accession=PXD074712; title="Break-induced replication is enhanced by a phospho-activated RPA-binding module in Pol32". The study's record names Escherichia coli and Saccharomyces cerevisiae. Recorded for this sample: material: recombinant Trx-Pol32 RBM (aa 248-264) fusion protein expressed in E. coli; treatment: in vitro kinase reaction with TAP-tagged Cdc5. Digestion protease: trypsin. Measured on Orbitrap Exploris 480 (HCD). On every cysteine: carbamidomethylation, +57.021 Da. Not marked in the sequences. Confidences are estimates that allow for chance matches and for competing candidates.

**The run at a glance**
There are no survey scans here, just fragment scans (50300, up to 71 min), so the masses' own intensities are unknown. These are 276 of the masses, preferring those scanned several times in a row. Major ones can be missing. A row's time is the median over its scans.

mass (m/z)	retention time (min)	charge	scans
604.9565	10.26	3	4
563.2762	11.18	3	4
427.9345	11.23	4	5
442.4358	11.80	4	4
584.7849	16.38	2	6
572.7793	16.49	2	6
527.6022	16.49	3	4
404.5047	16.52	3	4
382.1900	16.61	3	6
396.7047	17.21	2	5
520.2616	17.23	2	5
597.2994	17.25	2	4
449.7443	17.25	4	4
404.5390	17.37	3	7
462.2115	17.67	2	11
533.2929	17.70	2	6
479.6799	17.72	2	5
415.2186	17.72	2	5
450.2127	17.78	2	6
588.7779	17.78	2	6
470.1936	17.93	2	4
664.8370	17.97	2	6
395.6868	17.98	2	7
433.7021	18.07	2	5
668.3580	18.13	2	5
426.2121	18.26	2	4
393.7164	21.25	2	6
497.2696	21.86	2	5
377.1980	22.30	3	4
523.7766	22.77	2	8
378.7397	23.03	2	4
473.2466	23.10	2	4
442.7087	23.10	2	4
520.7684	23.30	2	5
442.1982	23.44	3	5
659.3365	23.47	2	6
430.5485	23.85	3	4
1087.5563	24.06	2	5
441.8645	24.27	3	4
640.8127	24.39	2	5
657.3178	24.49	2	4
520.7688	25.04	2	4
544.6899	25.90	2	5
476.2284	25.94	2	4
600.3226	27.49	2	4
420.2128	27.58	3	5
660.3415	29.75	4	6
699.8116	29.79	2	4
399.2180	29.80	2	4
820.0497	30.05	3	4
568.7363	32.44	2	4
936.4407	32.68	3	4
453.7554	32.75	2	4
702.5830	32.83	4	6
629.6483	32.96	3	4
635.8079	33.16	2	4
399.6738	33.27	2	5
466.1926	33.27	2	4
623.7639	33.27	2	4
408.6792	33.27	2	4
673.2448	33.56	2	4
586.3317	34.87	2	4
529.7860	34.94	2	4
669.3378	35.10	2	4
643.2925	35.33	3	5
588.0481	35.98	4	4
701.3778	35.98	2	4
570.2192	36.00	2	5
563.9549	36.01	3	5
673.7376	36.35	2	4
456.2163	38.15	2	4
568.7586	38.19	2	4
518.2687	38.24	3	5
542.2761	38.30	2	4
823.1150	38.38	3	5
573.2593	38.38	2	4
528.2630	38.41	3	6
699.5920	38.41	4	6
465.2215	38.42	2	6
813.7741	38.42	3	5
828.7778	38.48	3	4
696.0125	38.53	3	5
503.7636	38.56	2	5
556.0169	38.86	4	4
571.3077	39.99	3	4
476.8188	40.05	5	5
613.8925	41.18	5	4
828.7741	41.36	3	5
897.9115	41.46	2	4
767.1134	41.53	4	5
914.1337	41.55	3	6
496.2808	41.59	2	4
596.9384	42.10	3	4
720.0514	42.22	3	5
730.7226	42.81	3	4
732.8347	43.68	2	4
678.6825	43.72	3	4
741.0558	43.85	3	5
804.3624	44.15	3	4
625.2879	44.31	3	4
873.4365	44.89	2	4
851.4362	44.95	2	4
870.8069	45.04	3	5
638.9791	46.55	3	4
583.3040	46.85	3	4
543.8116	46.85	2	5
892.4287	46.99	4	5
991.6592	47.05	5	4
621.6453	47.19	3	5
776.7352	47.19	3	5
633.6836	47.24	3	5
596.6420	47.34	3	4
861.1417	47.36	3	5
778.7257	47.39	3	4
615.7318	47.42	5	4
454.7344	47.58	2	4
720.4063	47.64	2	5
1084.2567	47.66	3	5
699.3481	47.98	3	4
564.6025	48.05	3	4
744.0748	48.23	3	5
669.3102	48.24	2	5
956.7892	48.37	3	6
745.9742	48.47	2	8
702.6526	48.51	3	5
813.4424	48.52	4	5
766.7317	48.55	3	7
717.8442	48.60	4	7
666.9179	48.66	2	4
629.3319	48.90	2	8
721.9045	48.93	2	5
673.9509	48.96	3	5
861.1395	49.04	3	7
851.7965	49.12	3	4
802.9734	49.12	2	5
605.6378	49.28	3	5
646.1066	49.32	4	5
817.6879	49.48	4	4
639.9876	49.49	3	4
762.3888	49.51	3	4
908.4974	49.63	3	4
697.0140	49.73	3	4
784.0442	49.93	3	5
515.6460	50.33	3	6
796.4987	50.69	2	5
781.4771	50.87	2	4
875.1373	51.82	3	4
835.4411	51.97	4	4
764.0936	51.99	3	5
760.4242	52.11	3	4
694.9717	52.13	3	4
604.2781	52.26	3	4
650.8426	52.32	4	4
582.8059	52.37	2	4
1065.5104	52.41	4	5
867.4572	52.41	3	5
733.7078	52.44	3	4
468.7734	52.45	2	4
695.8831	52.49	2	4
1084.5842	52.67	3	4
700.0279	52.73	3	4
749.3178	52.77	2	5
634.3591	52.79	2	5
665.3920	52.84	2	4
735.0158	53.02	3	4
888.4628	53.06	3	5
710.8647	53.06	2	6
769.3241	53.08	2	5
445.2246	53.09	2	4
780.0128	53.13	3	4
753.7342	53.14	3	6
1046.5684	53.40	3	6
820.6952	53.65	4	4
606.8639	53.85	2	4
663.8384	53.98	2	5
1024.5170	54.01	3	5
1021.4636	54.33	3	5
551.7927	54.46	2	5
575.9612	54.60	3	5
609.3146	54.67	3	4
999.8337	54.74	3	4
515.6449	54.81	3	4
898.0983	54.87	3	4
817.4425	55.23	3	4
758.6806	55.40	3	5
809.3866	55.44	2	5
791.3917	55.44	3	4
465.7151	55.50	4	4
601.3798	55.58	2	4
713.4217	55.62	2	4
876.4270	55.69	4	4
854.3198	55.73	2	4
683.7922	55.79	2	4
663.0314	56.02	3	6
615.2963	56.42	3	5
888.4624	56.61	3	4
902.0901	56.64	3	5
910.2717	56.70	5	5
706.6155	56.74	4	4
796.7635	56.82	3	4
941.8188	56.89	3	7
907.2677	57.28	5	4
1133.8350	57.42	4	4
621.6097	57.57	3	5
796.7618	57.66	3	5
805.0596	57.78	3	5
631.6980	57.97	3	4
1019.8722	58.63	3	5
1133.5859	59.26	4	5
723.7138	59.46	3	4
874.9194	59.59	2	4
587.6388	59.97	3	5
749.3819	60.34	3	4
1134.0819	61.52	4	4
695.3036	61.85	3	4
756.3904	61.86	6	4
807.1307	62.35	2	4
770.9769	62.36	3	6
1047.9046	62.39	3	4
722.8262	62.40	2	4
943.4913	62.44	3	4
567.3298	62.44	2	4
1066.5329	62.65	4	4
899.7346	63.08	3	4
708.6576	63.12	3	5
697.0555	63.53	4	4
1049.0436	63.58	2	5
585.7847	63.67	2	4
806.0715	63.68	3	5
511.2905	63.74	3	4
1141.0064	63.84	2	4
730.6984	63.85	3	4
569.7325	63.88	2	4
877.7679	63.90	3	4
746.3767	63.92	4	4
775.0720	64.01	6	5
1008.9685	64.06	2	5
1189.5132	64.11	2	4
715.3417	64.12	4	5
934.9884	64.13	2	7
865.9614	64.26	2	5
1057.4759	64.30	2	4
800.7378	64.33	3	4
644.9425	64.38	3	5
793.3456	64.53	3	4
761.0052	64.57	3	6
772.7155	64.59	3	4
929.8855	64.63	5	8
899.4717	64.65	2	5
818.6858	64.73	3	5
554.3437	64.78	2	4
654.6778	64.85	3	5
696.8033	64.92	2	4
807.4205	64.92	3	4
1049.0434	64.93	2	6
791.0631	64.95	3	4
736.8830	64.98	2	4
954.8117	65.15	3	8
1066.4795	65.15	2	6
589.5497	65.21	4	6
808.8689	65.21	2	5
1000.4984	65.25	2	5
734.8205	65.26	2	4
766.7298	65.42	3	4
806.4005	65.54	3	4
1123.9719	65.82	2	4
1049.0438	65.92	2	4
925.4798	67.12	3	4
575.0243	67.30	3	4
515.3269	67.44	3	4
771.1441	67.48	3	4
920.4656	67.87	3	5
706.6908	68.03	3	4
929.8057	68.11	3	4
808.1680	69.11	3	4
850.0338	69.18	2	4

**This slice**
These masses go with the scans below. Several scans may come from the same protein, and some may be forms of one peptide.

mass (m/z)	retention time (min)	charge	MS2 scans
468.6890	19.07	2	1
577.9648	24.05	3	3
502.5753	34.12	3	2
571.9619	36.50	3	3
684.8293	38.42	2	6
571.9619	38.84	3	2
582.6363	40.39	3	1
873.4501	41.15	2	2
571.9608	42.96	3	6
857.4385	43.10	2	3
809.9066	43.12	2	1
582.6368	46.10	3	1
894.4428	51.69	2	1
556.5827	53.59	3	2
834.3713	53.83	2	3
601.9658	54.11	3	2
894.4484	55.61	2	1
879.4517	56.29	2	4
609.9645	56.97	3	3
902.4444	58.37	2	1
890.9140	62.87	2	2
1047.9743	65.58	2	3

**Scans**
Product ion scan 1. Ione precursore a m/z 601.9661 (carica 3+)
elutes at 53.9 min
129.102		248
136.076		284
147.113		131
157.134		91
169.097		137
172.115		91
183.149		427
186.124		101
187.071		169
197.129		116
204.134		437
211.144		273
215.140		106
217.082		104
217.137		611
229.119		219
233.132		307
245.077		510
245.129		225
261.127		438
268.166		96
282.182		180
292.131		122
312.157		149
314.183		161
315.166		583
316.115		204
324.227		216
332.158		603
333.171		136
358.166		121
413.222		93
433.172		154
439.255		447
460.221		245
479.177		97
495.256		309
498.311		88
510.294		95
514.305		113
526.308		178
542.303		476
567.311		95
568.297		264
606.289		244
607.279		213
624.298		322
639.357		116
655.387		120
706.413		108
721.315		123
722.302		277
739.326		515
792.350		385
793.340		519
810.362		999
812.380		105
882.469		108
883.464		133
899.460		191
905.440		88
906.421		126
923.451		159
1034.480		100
Suggested sequence: unknown

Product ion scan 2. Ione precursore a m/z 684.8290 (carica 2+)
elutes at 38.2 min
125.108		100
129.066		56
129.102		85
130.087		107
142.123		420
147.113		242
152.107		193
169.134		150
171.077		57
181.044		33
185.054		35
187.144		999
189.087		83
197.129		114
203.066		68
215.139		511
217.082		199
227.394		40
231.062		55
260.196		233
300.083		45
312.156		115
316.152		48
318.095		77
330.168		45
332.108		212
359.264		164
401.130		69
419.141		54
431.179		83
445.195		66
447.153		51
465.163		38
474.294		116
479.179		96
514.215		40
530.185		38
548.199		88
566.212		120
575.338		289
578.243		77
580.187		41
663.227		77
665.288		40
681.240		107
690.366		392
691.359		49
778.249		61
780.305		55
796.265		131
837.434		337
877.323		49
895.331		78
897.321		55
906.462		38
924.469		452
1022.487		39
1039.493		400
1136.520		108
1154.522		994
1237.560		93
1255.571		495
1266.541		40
Suggested sequence: LTDDSFDTDVLK (near certain)
Assignments:
129.102 y1-H2O
130.087 y1-NH3
147.113 y1
185.054 internal DS-H2O
187.144 a2
189.087 internal TD-CO
197.129 b2-H2O
203.066 internal DS
215.139 b2
217.082 internal TD
231.062 internal DD
260.196 y2
300.083 internal DDS-H2O
312.156 b3-H2O
316.152 internal TDV
318.095 internal DDS
330.168 b3
332.108 internal TDD
359.264 y3
419.141 internal TDDS
431.179 internal DTDV
445.195 b4
465.163 internal DDSF
474.294 y4
479.179 internal FDTD
514.215 b5-H2O
575.338 y5
690.366 y6
837.434 y7
906.462 y8-H2O
924.469 y8
1039.493 y9
1136.520 y10-H2O
1154.522 y10
1237.560 y11-H2O
1255.571 y11

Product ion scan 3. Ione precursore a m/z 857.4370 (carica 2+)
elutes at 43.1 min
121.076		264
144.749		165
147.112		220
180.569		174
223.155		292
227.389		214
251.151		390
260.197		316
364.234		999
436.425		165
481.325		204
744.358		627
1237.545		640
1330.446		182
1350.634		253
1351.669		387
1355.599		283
Suggested sequence: not identified

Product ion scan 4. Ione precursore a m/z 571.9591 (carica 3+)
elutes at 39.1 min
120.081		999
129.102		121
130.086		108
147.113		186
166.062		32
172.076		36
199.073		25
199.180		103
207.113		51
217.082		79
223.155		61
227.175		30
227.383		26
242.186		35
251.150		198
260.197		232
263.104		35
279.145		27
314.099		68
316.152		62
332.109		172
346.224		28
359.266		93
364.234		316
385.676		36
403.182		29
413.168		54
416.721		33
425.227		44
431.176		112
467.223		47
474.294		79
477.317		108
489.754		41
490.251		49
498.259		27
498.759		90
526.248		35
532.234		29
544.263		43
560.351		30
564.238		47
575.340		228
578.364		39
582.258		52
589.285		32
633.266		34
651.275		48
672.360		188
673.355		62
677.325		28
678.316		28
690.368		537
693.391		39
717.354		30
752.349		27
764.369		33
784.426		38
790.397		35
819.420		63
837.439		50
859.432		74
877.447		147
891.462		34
Compared with scan 2, the neutral mass is about 345.21 Da heavier. Recurring here: that scan's y1, y2, y3, y4, y5, y6 and y7. Moved by the same mass: that scan's b4 to 790.397 (b7 here).
Suggested sequence: IIHLTDD(-h2o)SFDTDVLK (toss-up); else IIHLTDDS(-h2o)FDTDVLK (long shot); else IIHLTD(-h2o)DSFDTDVLK (long shot)
Localization is not certain.
Assignments (top candidate):
120.081 imm(F)
129.102 y1-H2O
130.086 y1-NH3
147.113 y1
199.073 internal TD-H2O
199.180 a2
217.082 internal TD
223.155 internal IH-CO
227.175 b2
242.186 y2-H2O
251.150 internal IH
260.197 y2
263.104 internal FD
314.099 internal TDD(-h2o)
316.152 internal TDV
332.109 internal DTD
346.224 b3-H2O
359.266 y3
364.234 b3
431.176 internal DTDV
467.223 internal HLTD
474.294 y4
477.317 b4
560.351 b5-H2O
575.340 y5
578.364 b5
672.360 y6-H2O
678.316 b12++
690.368 y6
693.391 b6
790.397 b7
819.420 y7-H2O
837.439 y7
859.432 b8-H2O
877.447 b8

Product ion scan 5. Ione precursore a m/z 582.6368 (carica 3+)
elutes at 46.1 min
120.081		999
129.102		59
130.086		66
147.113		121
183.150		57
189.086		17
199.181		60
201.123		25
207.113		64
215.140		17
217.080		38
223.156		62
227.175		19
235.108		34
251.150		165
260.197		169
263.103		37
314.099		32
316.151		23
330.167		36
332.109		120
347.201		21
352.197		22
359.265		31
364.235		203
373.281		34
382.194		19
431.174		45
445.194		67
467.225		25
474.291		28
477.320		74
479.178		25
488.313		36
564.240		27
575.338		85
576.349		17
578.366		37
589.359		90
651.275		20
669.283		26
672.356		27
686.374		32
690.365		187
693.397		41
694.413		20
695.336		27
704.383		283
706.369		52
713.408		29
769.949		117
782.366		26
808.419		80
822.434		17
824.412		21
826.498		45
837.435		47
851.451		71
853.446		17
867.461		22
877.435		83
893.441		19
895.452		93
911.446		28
Suggested sequence: unknown

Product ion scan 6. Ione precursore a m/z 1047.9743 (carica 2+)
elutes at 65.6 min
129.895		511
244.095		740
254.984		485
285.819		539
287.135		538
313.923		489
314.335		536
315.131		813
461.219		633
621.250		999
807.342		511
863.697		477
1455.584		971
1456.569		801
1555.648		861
Suggested sequence: ADGAILVDFWAEWCGPCK (very likely)
Assignments:
244.095 b3
287.135 a4
315.131 b4
461.219 y4
621.250 y5
1455.584 y11

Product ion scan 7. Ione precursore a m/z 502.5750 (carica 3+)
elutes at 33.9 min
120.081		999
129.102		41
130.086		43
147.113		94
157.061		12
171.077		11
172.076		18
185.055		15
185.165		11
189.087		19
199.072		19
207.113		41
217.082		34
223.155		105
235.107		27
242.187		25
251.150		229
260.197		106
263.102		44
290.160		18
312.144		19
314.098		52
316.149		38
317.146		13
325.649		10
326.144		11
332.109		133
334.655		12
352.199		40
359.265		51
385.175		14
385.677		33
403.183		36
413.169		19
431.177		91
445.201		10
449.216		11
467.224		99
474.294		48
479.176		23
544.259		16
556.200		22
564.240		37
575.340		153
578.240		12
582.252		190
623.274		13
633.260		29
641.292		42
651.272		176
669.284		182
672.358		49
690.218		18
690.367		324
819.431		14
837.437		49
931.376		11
Compared with scan 2, this peptide measures about 137.06 Da heavier. Shared peaks include that scan's y1, y2, y3, y4, y5, y6 and y7. Moved by the same mass: scan 2's b2 to 352.199 (b3 here), b3 to 467.224 (b4 here), b4 to 582.252 (b5 here).
Suggested sequence: HLTDDSFDTDVLK (near certain)
Assignments:
120.081 imm(F)
129.102 y1-H2O
130.086 y1-NH3
147.113 y1
189.087 internal TD-CO
199.072 internal TD-H2O
207.113 internal SF-CO
217.082 internal TD
223.155 a2
235.107 internal SF
242.187 y2-H2O
251.150 b2
260.197 y2
263.102 internal FD
314.098 internal TDD-H2O
316.149 internal TDV
326.144 b6-H2O++
332.109 internal TDD
352.199 b3
359.265 y3
431.177 internal DTDV
449.216 b4-H2O
467.224 b4
474.294 y4
479.176 internal FDTD
564.240 b5-H2O
575.340 y5
582.252 b5
641.292 a6
651.272 b6-H2O
669.284 b6
672.358 y6-H2O
690.367 y6
819.431 y7-H2O
837.437 y7
931.376 b8

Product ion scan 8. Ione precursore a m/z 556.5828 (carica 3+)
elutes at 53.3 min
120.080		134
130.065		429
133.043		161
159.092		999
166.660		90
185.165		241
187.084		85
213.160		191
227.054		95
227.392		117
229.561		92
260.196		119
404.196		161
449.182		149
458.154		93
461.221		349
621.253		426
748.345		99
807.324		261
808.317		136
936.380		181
Suggested sequence: LVDFWAEWCGPCK (near certain)
Assignments:
120.080 imm(F)
133.043 imm(C(cam))
159.092 imm(W)
185.165 a2
213.160 b2
404.196 y3
449.182 internal DFW
461.221 y4
621.253 y5
807.324 y6
936.380 y7

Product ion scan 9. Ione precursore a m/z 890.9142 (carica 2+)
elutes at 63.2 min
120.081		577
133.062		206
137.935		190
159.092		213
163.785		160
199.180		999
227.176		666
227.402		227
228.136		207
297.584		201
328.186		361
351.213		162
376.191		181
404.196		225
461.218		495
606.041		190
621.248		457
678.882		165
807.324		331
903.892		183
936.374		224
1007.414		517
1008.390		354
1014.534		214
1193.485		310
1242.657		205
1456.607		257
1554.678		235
Compared with scan 8, this peptide measures about 113.09 Da heavier. The peaks in common include that scan's y3, y4, y5, y6 and y7.
Suggested sequence: ILVDFWAEWCGPCK (near certain)
Assignments:
120.081 imm(F)
159.092 imm(W)
199.180 a2
227.176 b2
328.186 internal LVD
404.196 y3
461.218 y4
621.248 y5
807.324 y6
936.374 y7
1007.414 y8
1193.485 y9

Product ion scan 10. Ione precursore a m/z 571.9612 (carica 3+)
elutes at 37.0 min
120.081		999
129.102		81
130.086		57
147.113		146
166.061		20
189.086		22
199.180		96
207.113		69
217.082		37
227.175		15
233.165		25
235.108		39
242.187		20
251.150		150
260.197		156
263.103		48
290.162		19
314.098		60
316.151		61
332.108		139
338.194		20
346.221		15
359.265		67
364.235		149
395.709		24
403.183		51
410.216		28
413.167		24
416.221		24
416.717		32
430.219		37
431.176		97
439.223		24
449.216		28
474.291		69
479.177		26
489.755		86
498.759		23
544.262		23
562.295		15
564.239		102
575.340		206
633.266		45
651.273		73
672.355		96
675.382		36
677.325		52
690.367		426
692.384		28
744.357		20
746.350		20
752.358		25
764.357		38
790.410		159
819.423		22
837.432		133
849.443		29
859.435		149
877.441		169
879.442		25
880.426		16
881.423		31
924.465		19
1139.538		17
Suggested sequence: IIHLT(-h2o)DDSFDTDVLK (toss-up); else IIHLTD(-h2o)DSFDTDVLK (long shot)
Localization is not certain.
Assignments (top candidate):
120.081 imm(F)
129.102 y1-H2O
130.086 y1-NH3
147.113 y1
189.086 internal DT-CO
199.180 a2
207.113 internal SF-CO
217.082 internal DT
227.175 b2
235.108 internal SF
242.187 y2-H2O
251.150 internal IH
260.197 y2
263.103 internal FD
314.098 internal T(-h2o)DD
316.151 internal TDV
332.108 internal DTD
338.194 b6++
346.221 b3-H2O
359.265 y3
364.235 b3
395.709 b7++
410.216 y7-H2O++
430.219 b8-H2O++
431.176 internal DTDV
439.223 b8++
449.216 internal HLT(-h2o)D
474.291 y4
479.177 internal FDTD
575.340 y5
672.355 y6-H2O
675.382 b6
690.367 y6
744.357 y13++
790.410 b7
819.423 y7-H2O
837.432 y7
849.443 a8
859.435 b8-H2O
877.441 b8
924.465 y8
1139.538 b10

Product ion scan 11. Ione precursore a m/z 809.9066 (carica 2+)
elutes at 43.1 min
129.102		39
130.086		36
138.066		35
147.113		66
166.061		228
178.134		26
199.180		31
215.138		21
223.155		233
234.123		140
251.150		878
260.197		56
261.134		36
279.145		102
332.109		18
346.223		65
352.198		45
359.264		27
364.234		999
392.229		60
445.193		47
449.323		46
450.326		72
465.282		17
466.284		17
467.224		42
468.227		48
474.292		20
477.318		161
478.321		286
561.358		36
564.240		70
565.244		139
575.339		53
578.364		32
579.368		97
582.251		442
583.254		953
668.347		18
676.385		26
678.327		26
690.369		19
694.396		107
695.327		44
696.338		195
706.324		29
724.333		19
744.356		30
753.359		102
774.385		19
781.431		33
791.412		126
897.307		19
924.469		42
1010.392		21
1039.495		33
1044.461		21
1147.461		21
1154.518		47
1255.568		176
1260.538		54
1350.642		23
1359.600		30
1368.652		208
Relative to scan 7, this peptide measures about 113.10 Da heavier. Recurring here: scan 7's y1, y2, y3, y4, y5 and y6. Moved by the same mass: that scan's b3 to 465.282 (b4 here), b8 to 1044.461 (b9 here).
Suggested sequence: IHLTDDSFDTDVLK (very likely)
Assignments:
129.102 y1-H2O
130.086 y1-NH3
147.113 y1
215.138 internal LT
223.155 a2
251.150 b2
260.197 y2
332.109 internal TDD
346.223 b3-H2O
352.198 internal HLT
359.264 y3
364.234 b3
445.193 internal LTDD
465.282 b4
467.224 internal HLTD
474.292 y4
575.339 y5
690.369 y6
744.356 y13-H2O++
753.359 y13++
924.469 y8
1039.495 y9
1044.461 b9
1154.518 y10
1255.568 y11
1260.538 b11
1350.642 y12-H2O
1359.600 b12
1368.652 y12

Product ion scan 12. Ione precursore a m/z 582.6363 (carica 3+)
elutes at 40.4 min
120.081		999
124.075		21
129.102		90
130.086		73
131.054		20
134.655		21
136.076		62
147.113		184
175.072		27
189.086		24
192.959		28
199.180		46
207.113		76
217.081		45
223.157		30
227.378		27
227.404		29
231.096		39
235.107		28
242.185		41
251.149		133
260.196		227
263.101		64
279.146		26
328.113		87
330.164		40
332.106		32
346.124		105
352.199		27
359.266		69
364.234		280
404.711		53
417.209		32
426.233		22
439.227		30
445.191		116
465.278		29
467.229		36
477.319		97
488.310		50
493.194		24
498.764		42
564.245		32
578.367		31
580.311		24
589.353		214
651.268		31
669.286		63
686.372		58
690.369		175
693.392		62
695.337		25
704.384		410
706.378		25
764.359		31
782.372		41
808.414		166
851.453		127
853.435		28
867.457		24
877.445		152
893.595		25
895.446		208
Suggested sequence: unknown

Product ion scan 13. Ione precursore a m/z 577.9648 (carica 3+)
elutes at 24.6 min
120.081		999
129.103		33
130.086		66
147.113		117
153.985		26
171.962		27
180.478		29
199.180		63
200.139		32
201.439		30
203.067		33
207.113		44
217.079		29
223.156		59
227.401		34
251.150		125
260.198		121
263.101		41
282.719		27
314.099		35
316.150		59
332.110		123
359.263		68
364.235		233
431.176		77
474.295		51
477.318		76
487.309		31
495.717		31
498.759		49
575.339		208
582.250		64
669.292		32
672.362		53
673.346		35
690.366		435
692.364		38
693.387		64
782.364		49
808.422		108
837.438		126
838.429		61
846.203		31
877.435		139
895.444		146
Against scan 11, this peptide measures about 113.07 Da heavier. The peaks in common include that scan's y1, y2, y3, y4, y5 and y6. Shifted by that mass: scan 11's b3 to 477.318 (b4 here).
Suggested sequence: IIHLTDDSFDTDVLK (near certain)
Assignments:
120.081 imm(F)
129.103 y1-H2O
130.086 y1-NH3
147.113 y1
199.180 a2
203.067 internal DS
223.156 internal IH-CO
251.150 internal IH
260.198 y2
263.101 internal FD
314.099 internal TDD-H2O
316.150 internal TDV
332.110 internal TDD
359.263 y3
364.235 b3
431.176 internal DTDV
474.295 y4
477.318 b4
575.339 y5
672.362 y6-H2O
673.346 y6-NH3
690.366 y6
693.387 b6
808.422 b7
837.438 y7
877.435 b8-H2O
895.444 b8

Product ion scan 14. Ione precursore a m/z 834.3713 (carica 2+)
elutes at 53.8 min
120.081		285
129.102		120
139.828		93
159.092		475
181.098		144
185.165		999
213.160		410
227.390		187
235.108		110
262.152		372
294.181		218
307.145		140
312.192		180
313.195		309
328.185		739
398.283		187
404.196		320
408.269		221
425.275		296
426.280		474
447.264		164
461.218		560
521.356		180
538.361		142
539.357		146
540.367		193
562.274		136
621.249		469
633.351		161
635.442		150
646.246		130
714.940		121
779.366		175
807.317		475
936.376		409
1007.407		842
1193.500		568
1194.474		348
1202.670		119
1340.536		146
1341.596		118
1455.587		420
The same neutral mass as scan 8, in a different charge state and at about the same time. Shared peaks include that scan's b2, y3, y4, y5, y6 and y7.
Suggested sequence: LVDFWAEWCGPCK (near certain)
Assignments:
120.081 imm(F)
129.102 y1-H2O
159.092 imm(W)
185.165 a2
213.160 b2
307.145 y2
328.185 b3
404.196 y3
461.218 y4
621.249 y5
807.317 y6
936.376 y7
1007.407 y8
1193.500 y9
1340.536 y10
1455.587 y11

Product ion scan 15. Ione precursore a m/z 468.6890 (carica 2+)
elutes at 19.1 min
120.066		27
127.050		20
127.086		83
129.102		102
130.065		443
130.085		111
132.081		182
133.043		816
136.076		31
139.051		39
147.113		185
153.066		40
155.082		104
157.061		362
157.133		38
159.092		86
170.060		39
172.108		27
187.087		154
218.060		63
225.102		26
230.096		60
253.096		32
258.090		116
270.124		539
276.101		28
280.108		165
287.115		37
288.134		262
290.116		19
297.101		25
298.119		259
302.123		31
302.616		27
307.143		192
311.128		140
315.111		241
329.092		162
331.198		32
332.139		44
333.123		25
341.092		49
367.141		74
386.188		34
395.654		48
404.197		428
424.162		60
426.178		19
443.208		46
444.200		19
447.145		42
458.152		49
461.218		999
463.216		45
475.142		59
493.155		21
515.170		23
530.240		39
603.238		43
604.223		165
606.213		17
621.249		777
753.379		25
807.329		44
Relative to scan 8, the neutral mass is about 731.36 Da lighter. The peaks in common include that scan's y3, y4, y5 and y6.
Suggested sequence: EWCGPCK (near certain)
Assignments:
127.086 internal GP-CO
129.102 y1-H2O
130.085 y1-NH3
133.043 imm(C(cam))
147.113 y1
155.082 internal GP
159.092 imm(W)
218.060 internal CG
230.096 internal PC-CO
258.090 internal PC
288.134 a2
290.116 y2-NH3
298.119 b2-H2O
302.616 y5-NH3++
307.143 y2
311.128 y5++
315.111 internal CGP
386.188 y3-H2O
395.654 y6-NH3++
404.197 y3
443.208 y4-H2O
458.152 b3-H2O
461.218 y4
475.142 internal CGPC
515.170 b4-H2O
604.223 y5-NH3
621.249 y5
807.329 y6

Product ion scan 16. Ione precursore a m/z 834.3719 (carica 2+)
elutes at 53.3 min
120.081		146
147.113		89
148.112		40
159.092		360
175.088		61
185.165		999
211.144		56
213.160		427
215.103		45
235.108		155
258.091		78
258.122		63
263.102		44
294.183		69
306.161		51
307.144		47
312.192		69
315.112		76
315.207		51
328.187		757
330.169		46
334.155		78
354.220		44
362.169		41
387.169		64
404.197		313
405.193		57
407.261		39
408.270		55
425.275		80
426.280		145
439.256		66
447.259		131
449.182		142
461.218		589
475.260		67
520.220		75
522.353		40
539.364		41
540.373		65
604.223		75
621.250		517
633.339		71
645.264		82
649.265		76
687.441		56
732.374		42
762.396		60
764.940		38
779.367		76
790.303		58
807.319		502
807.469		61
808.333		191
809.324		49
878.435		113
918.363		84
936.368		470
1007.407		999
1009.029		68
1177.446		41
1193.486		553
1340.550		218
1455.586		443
Same precursor as scan 14. Recurring here: scan 14's y3, y4, y5, y7, y8, y9, y10 and y11.
Suggested sequence: LVDFWAEWCGPCK (near certain)
Assignments:
120.081 imm(F)
147.113 y1
159.092 imm(W)
185.165 a2
213.160 b2
215.103 internal VD
235.108 internal DF-CO
258.091 internal PC
258.122 internal WA
263.102 internal DF
306.161 internal FW-CO
307.144 y2
315.112 internal CGP
328.187 b3
334.155 internal FW
362.169 internal VDF
387.169 y3-NH3
404.197 y3
405.193 internal FWA
447.259 a4
449.182 internal DFW
461.218 y4
475.260 b4
520.220 internal DFWA
604.223 y5-NH3
621.250 y5
732.374 b6
790.303 y6-NH3
918.363 y7-H2O
936.368 y7
1007.407 y8
1193.486 y9
1340.550 y10
1455.586 y11

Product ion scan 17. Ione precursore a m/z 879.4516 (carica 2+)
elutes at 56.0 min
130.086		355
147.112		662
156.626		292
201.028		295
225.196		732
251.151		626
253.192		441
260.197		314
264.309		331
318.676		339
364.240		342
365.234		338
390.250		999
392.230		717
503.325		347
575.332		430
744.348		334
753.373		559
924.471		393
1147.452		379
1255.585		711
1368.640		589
Relative to scan 13, the neutral mass is about 26.02 Da heavier. The peaks in common include that scan's y1, y2 and y5. Shifted by that mass: scan 13's b3 to 390.250, b4 to 503.325.
Suggested sequence: (+26)-IIHLTDDSFDTDVLK (very likely)
Assignments:
130.086 y1-NH3
147.112 y1
225.196 a2
251.151 internal IH
253.192 b2
260.197 y2
390.250 b3
503.325 b4
575.332 y5
744.348 y13-H2O++
753.373 y13++
924.471 y8
1255.585 y11
1368.640 y12

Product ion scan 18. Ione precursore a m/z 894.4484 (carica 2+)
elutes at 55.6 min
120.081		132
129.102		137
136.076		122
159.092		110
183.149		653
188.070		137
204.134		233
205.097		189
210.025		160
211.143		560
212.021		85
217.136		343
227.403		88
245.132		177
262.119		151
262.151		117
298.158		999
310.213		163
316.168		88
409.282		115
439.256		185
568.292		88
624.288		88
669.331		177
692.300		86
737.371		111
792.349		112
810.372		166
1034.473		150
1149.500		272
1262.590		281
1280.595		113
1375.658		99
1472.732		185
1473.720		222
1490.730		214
Suggested sequence: MIAPILDEIAD(-h2o)EYQGK (toss-up); else MIAPILDE(-h2o)IADEYQGK (long shot); else MIAPILDEIADE(-h2o)YQGK (long shot)
Localization is not certain.
Assignments (top candidate):
129.102 y1-H2O
136.076 imm(Y)
183.149 internal PI-CO
204.134 y2
211.143 internal PI
217.136 a2
245.132 b2
298.158 b3-H2O
316.168 b3
439.256 internal PILD
568.292 internal PILDE
624.288 y5
792.349 y7
1034.473 y9
1149.500 y10
1262.590 y11
1375.658 y12
1472.732 y13

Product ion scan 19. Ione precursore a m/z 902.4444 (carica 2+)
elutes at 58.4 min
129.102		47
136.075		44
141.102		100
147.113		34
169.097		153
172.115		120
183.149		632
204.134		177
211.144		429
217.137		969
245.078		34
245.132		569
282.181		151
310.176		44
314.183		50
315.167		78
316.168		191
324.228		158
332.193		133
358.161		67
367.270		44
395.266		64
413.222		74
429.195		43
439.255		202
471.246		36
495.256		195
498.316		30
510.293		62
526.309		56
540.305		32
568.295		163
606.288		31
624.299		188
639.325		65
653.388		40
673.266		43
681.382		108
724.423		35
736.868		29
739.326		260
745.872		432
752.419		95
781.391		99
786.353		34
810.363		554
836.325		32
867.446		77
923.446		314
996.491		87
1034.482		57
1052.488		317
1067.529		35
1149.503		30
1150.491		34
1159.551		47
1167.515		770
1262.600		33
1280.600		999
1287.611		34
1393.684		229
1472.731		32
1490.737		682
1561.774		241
Suggested sequence: no reliable match

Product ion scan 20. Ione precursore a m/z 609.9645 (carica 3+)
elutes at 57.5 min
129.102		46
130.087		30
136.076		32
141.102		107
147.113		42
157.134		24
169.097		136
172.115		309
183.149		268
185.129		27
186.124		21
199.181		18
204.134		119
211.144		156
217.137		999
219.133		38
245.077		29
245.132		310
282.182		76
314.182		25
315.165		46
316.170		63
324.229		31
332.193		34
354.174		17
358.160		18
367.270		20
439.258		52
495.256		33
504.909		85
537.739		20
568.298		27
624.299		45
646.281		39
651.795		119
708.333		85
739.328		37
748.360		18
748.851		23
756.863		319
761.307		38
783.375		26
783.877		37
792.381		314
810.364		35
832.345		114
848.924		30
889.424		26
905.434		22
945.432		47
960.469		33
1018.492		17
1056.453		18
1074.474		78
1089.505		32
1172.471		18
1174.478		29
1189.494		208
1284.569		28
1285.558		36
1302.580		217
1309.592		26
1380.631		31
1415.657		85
Suggested sequence: MIAPILDEIADEYQGK and a sodium ion in place of a proton (+21.982 Da), position not fixed by the fragments (very likely)
Assignments:
129.102 y1-H2O
130.087 y1-NH3
136.076 imm(Y)
141.102 internal AP-CO
147.113 y1
157.134 internal IA-CO
169.097 internal AP
183.149 internal PI-CO
185.129 internal IA
186.124 y2-H2O
204.134 y2
211.144 internal PI
217.137 a2
245.077 internal DE
245.132 b2
282.182 internal IAP
314.182 y3-H2O
315.165 y3-NH3
316.170 b3
324.229 internal PIL
332.193 y3
439.258 internal PILD
495.256 y4
504.909 y13+++
537.739 y9++
624.299 y5
651.795 y11++
708.333 y12++
739.328 y6
756.863 y13++
783.375 y14-H2O++
783.877 y14-NH3++
792.381 y14++
810.364 y7
848.924 y15++
905.434 b8
1056.453 y9-H2O
1074.474 y9
1172.471 y10-NH3
1189.494 y10
1284.569 y11-H2O
1285.558 y11-NH3
1302.580 y11
1415.657 y12

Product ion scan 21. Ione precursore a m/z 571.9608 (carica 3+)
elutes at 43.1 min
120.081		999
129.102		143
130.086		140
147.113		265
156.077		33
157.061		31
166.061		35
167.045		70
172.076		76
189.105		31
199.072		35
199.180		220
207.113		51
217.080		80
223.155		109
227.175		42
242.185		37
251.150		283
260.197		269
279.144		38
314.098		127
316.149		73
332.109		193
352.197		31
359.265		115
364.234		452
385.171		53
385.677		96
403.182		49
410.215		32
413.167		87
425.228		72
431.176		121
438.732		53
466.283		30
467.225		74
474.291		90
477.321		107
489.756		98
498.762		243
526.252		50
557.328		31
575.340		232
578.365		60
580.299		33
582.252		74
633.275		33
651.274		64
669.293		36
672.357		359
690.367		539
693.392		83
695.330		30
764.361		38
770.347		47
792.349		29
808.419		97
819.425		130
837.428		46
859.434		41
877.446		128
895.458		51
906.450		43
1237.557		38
Suggested sequence: IIHLTDDS(-h2o)FDTDVLK (toss-up); else IIHLTDDSFD(-h2o)TDVLK (toss-up)
Localization is not certain.
Assignments (top candidate):
120.081 imm(F)
129.102 y1-H2O
130.086 y1-NH3
147.113 y1
199.072 internal TD-H2O
199.180 a2
217.080 internal TD
223.155 internal IH-CO
227.175 b2
242.185 y2-H2O
251.150 internal IH
260.197 y2
314.098 internal TDD-H2O
316.149 internal TDV
332.109 internal TDD
352.197 internal HLT
359.265 y3
364.234 b3
410.215 y7-H2O++
431.176 internal DTDV
467.225 internal HLTD
474.291 y4
477.321 b4
557.328 y5-H2O
575.340 y5
578.365 b5
672.357 y6-H2O
690.367 y6
693.392 b6
808.419 b7
819.425 y7-H2O
837.428 y7
859.434 b8-H2O
877.446 b8
906.450 y8
1237.557 y11

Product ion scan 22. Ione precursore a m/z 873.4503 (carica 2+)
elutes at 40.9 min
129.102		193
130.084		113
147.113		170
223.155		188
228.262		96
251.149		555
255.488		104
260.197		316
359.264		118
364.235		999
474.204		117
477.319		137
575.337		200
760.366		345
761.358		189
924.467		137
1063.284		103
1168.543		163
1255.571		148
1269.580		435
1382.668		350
Suggested sequence: not identified

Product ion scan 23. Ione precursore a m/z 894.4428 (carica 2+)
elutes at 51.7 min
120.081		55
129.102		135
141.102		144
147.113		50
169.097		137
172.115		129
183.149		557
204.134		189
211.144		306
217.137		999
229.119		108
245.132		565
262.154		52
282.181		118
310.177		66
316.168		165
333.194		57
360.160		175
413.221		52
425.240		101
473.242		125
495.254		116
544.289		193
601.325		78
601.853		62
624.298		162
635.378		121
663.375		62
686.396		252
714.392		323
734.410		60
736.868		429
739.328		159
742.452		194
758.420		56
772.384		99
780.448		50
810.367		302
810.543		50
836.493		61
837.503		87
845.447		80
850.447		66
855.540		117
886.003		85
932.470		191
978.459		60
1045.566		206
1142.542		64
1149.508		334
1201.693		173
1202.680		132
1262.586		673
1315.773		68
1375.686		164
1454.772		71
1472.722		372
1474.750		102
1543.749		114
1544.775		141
Suggested sequence: MIAPILD(-h2o)EIADEYQGK (toss-up); else MIAPILDE(-h2o)IADEYQGK (toss-up)
Localization is not certain.
Assignments (top candidate):
129.102 y1-H2O
141.102 internal AP-CO
147.113 y1
169.097 internal AP
183.149 internal PI-CO
204.134 y2
211.144 internal PI
217.137 a2
245.132 b2
282.181 internal IAP
316.168 b3
413.221 b4
495.254 y4
624.298 y5
663.375 internal PILD(-h2o)EI
736.868 y13++
739.328 y6
772.384 y14++
810.367 y7
1149.508 y10
1262.586 y11
1375.686 y12
1472.722 y13
1543.749 y14

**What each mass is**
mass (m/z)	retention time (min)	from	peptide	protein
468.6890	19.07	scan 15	EWCGPCK	trxA
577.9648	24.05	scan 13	IIHLTDDSFDTDVLK	trxA
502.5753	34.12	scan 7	HLTDDSFDTDVLK	trxA
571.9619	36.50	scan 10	IIHLT(-h2o)DDSFDTDVLK (site uncertain)	trxA
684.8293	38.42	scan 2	LTDDSFDTDVLK	trxA
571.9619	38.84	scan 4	IIHLTDD(-h2o)SFDTDVLK (site uncertain)	trxA
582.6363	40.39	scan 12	unknown	-
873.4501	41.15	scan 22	unknown	-
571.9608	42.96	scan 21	IIHLTDDS(-h2o)FDTDVLK (site uncertain)	trxA
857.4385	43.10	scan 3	unknown	-
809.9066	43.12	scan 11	IHLTDDSFDTDVLK	trxA
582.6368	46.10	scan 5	unknown	-
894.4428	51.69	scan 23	MIAPILD(-h2o)EIADEYQGK (site uncertain)	trxA
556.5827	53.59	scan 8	LVDFWAEWCGPCK	trxA
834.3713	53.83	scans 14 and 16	LVDFWAEWCGPCK	trxA
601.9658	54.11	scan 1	unknown	-
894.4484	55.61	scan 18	MIAPILDEIAD(-h2o)EYQGK (site uncertain)	trxA
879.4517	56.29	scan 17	(+26)-IIHLTDDSFDTDVLK	trxA
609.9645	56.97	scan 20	MIAPILDEIADEYQGK with a sodium ion in place of a proton (+21.982 Da); the site is not settled	trxA
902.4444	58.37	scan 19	unknown	-
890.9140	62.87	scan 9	ILVDFWAEWCGPCK	trxA
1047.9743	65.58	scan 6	ADGAILVDFWAEWCGPCK	trxA

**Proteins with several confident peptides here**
- Scans 2, 4, 6, 7, 8, 9, 10, 11, 13, 14, 15, 16, 17, 18, 20, 21 and 23: 9 peptides of Thioredoxin 1 (trxA, P0AA27). These scans cover residues 5-53 of its 109 residues.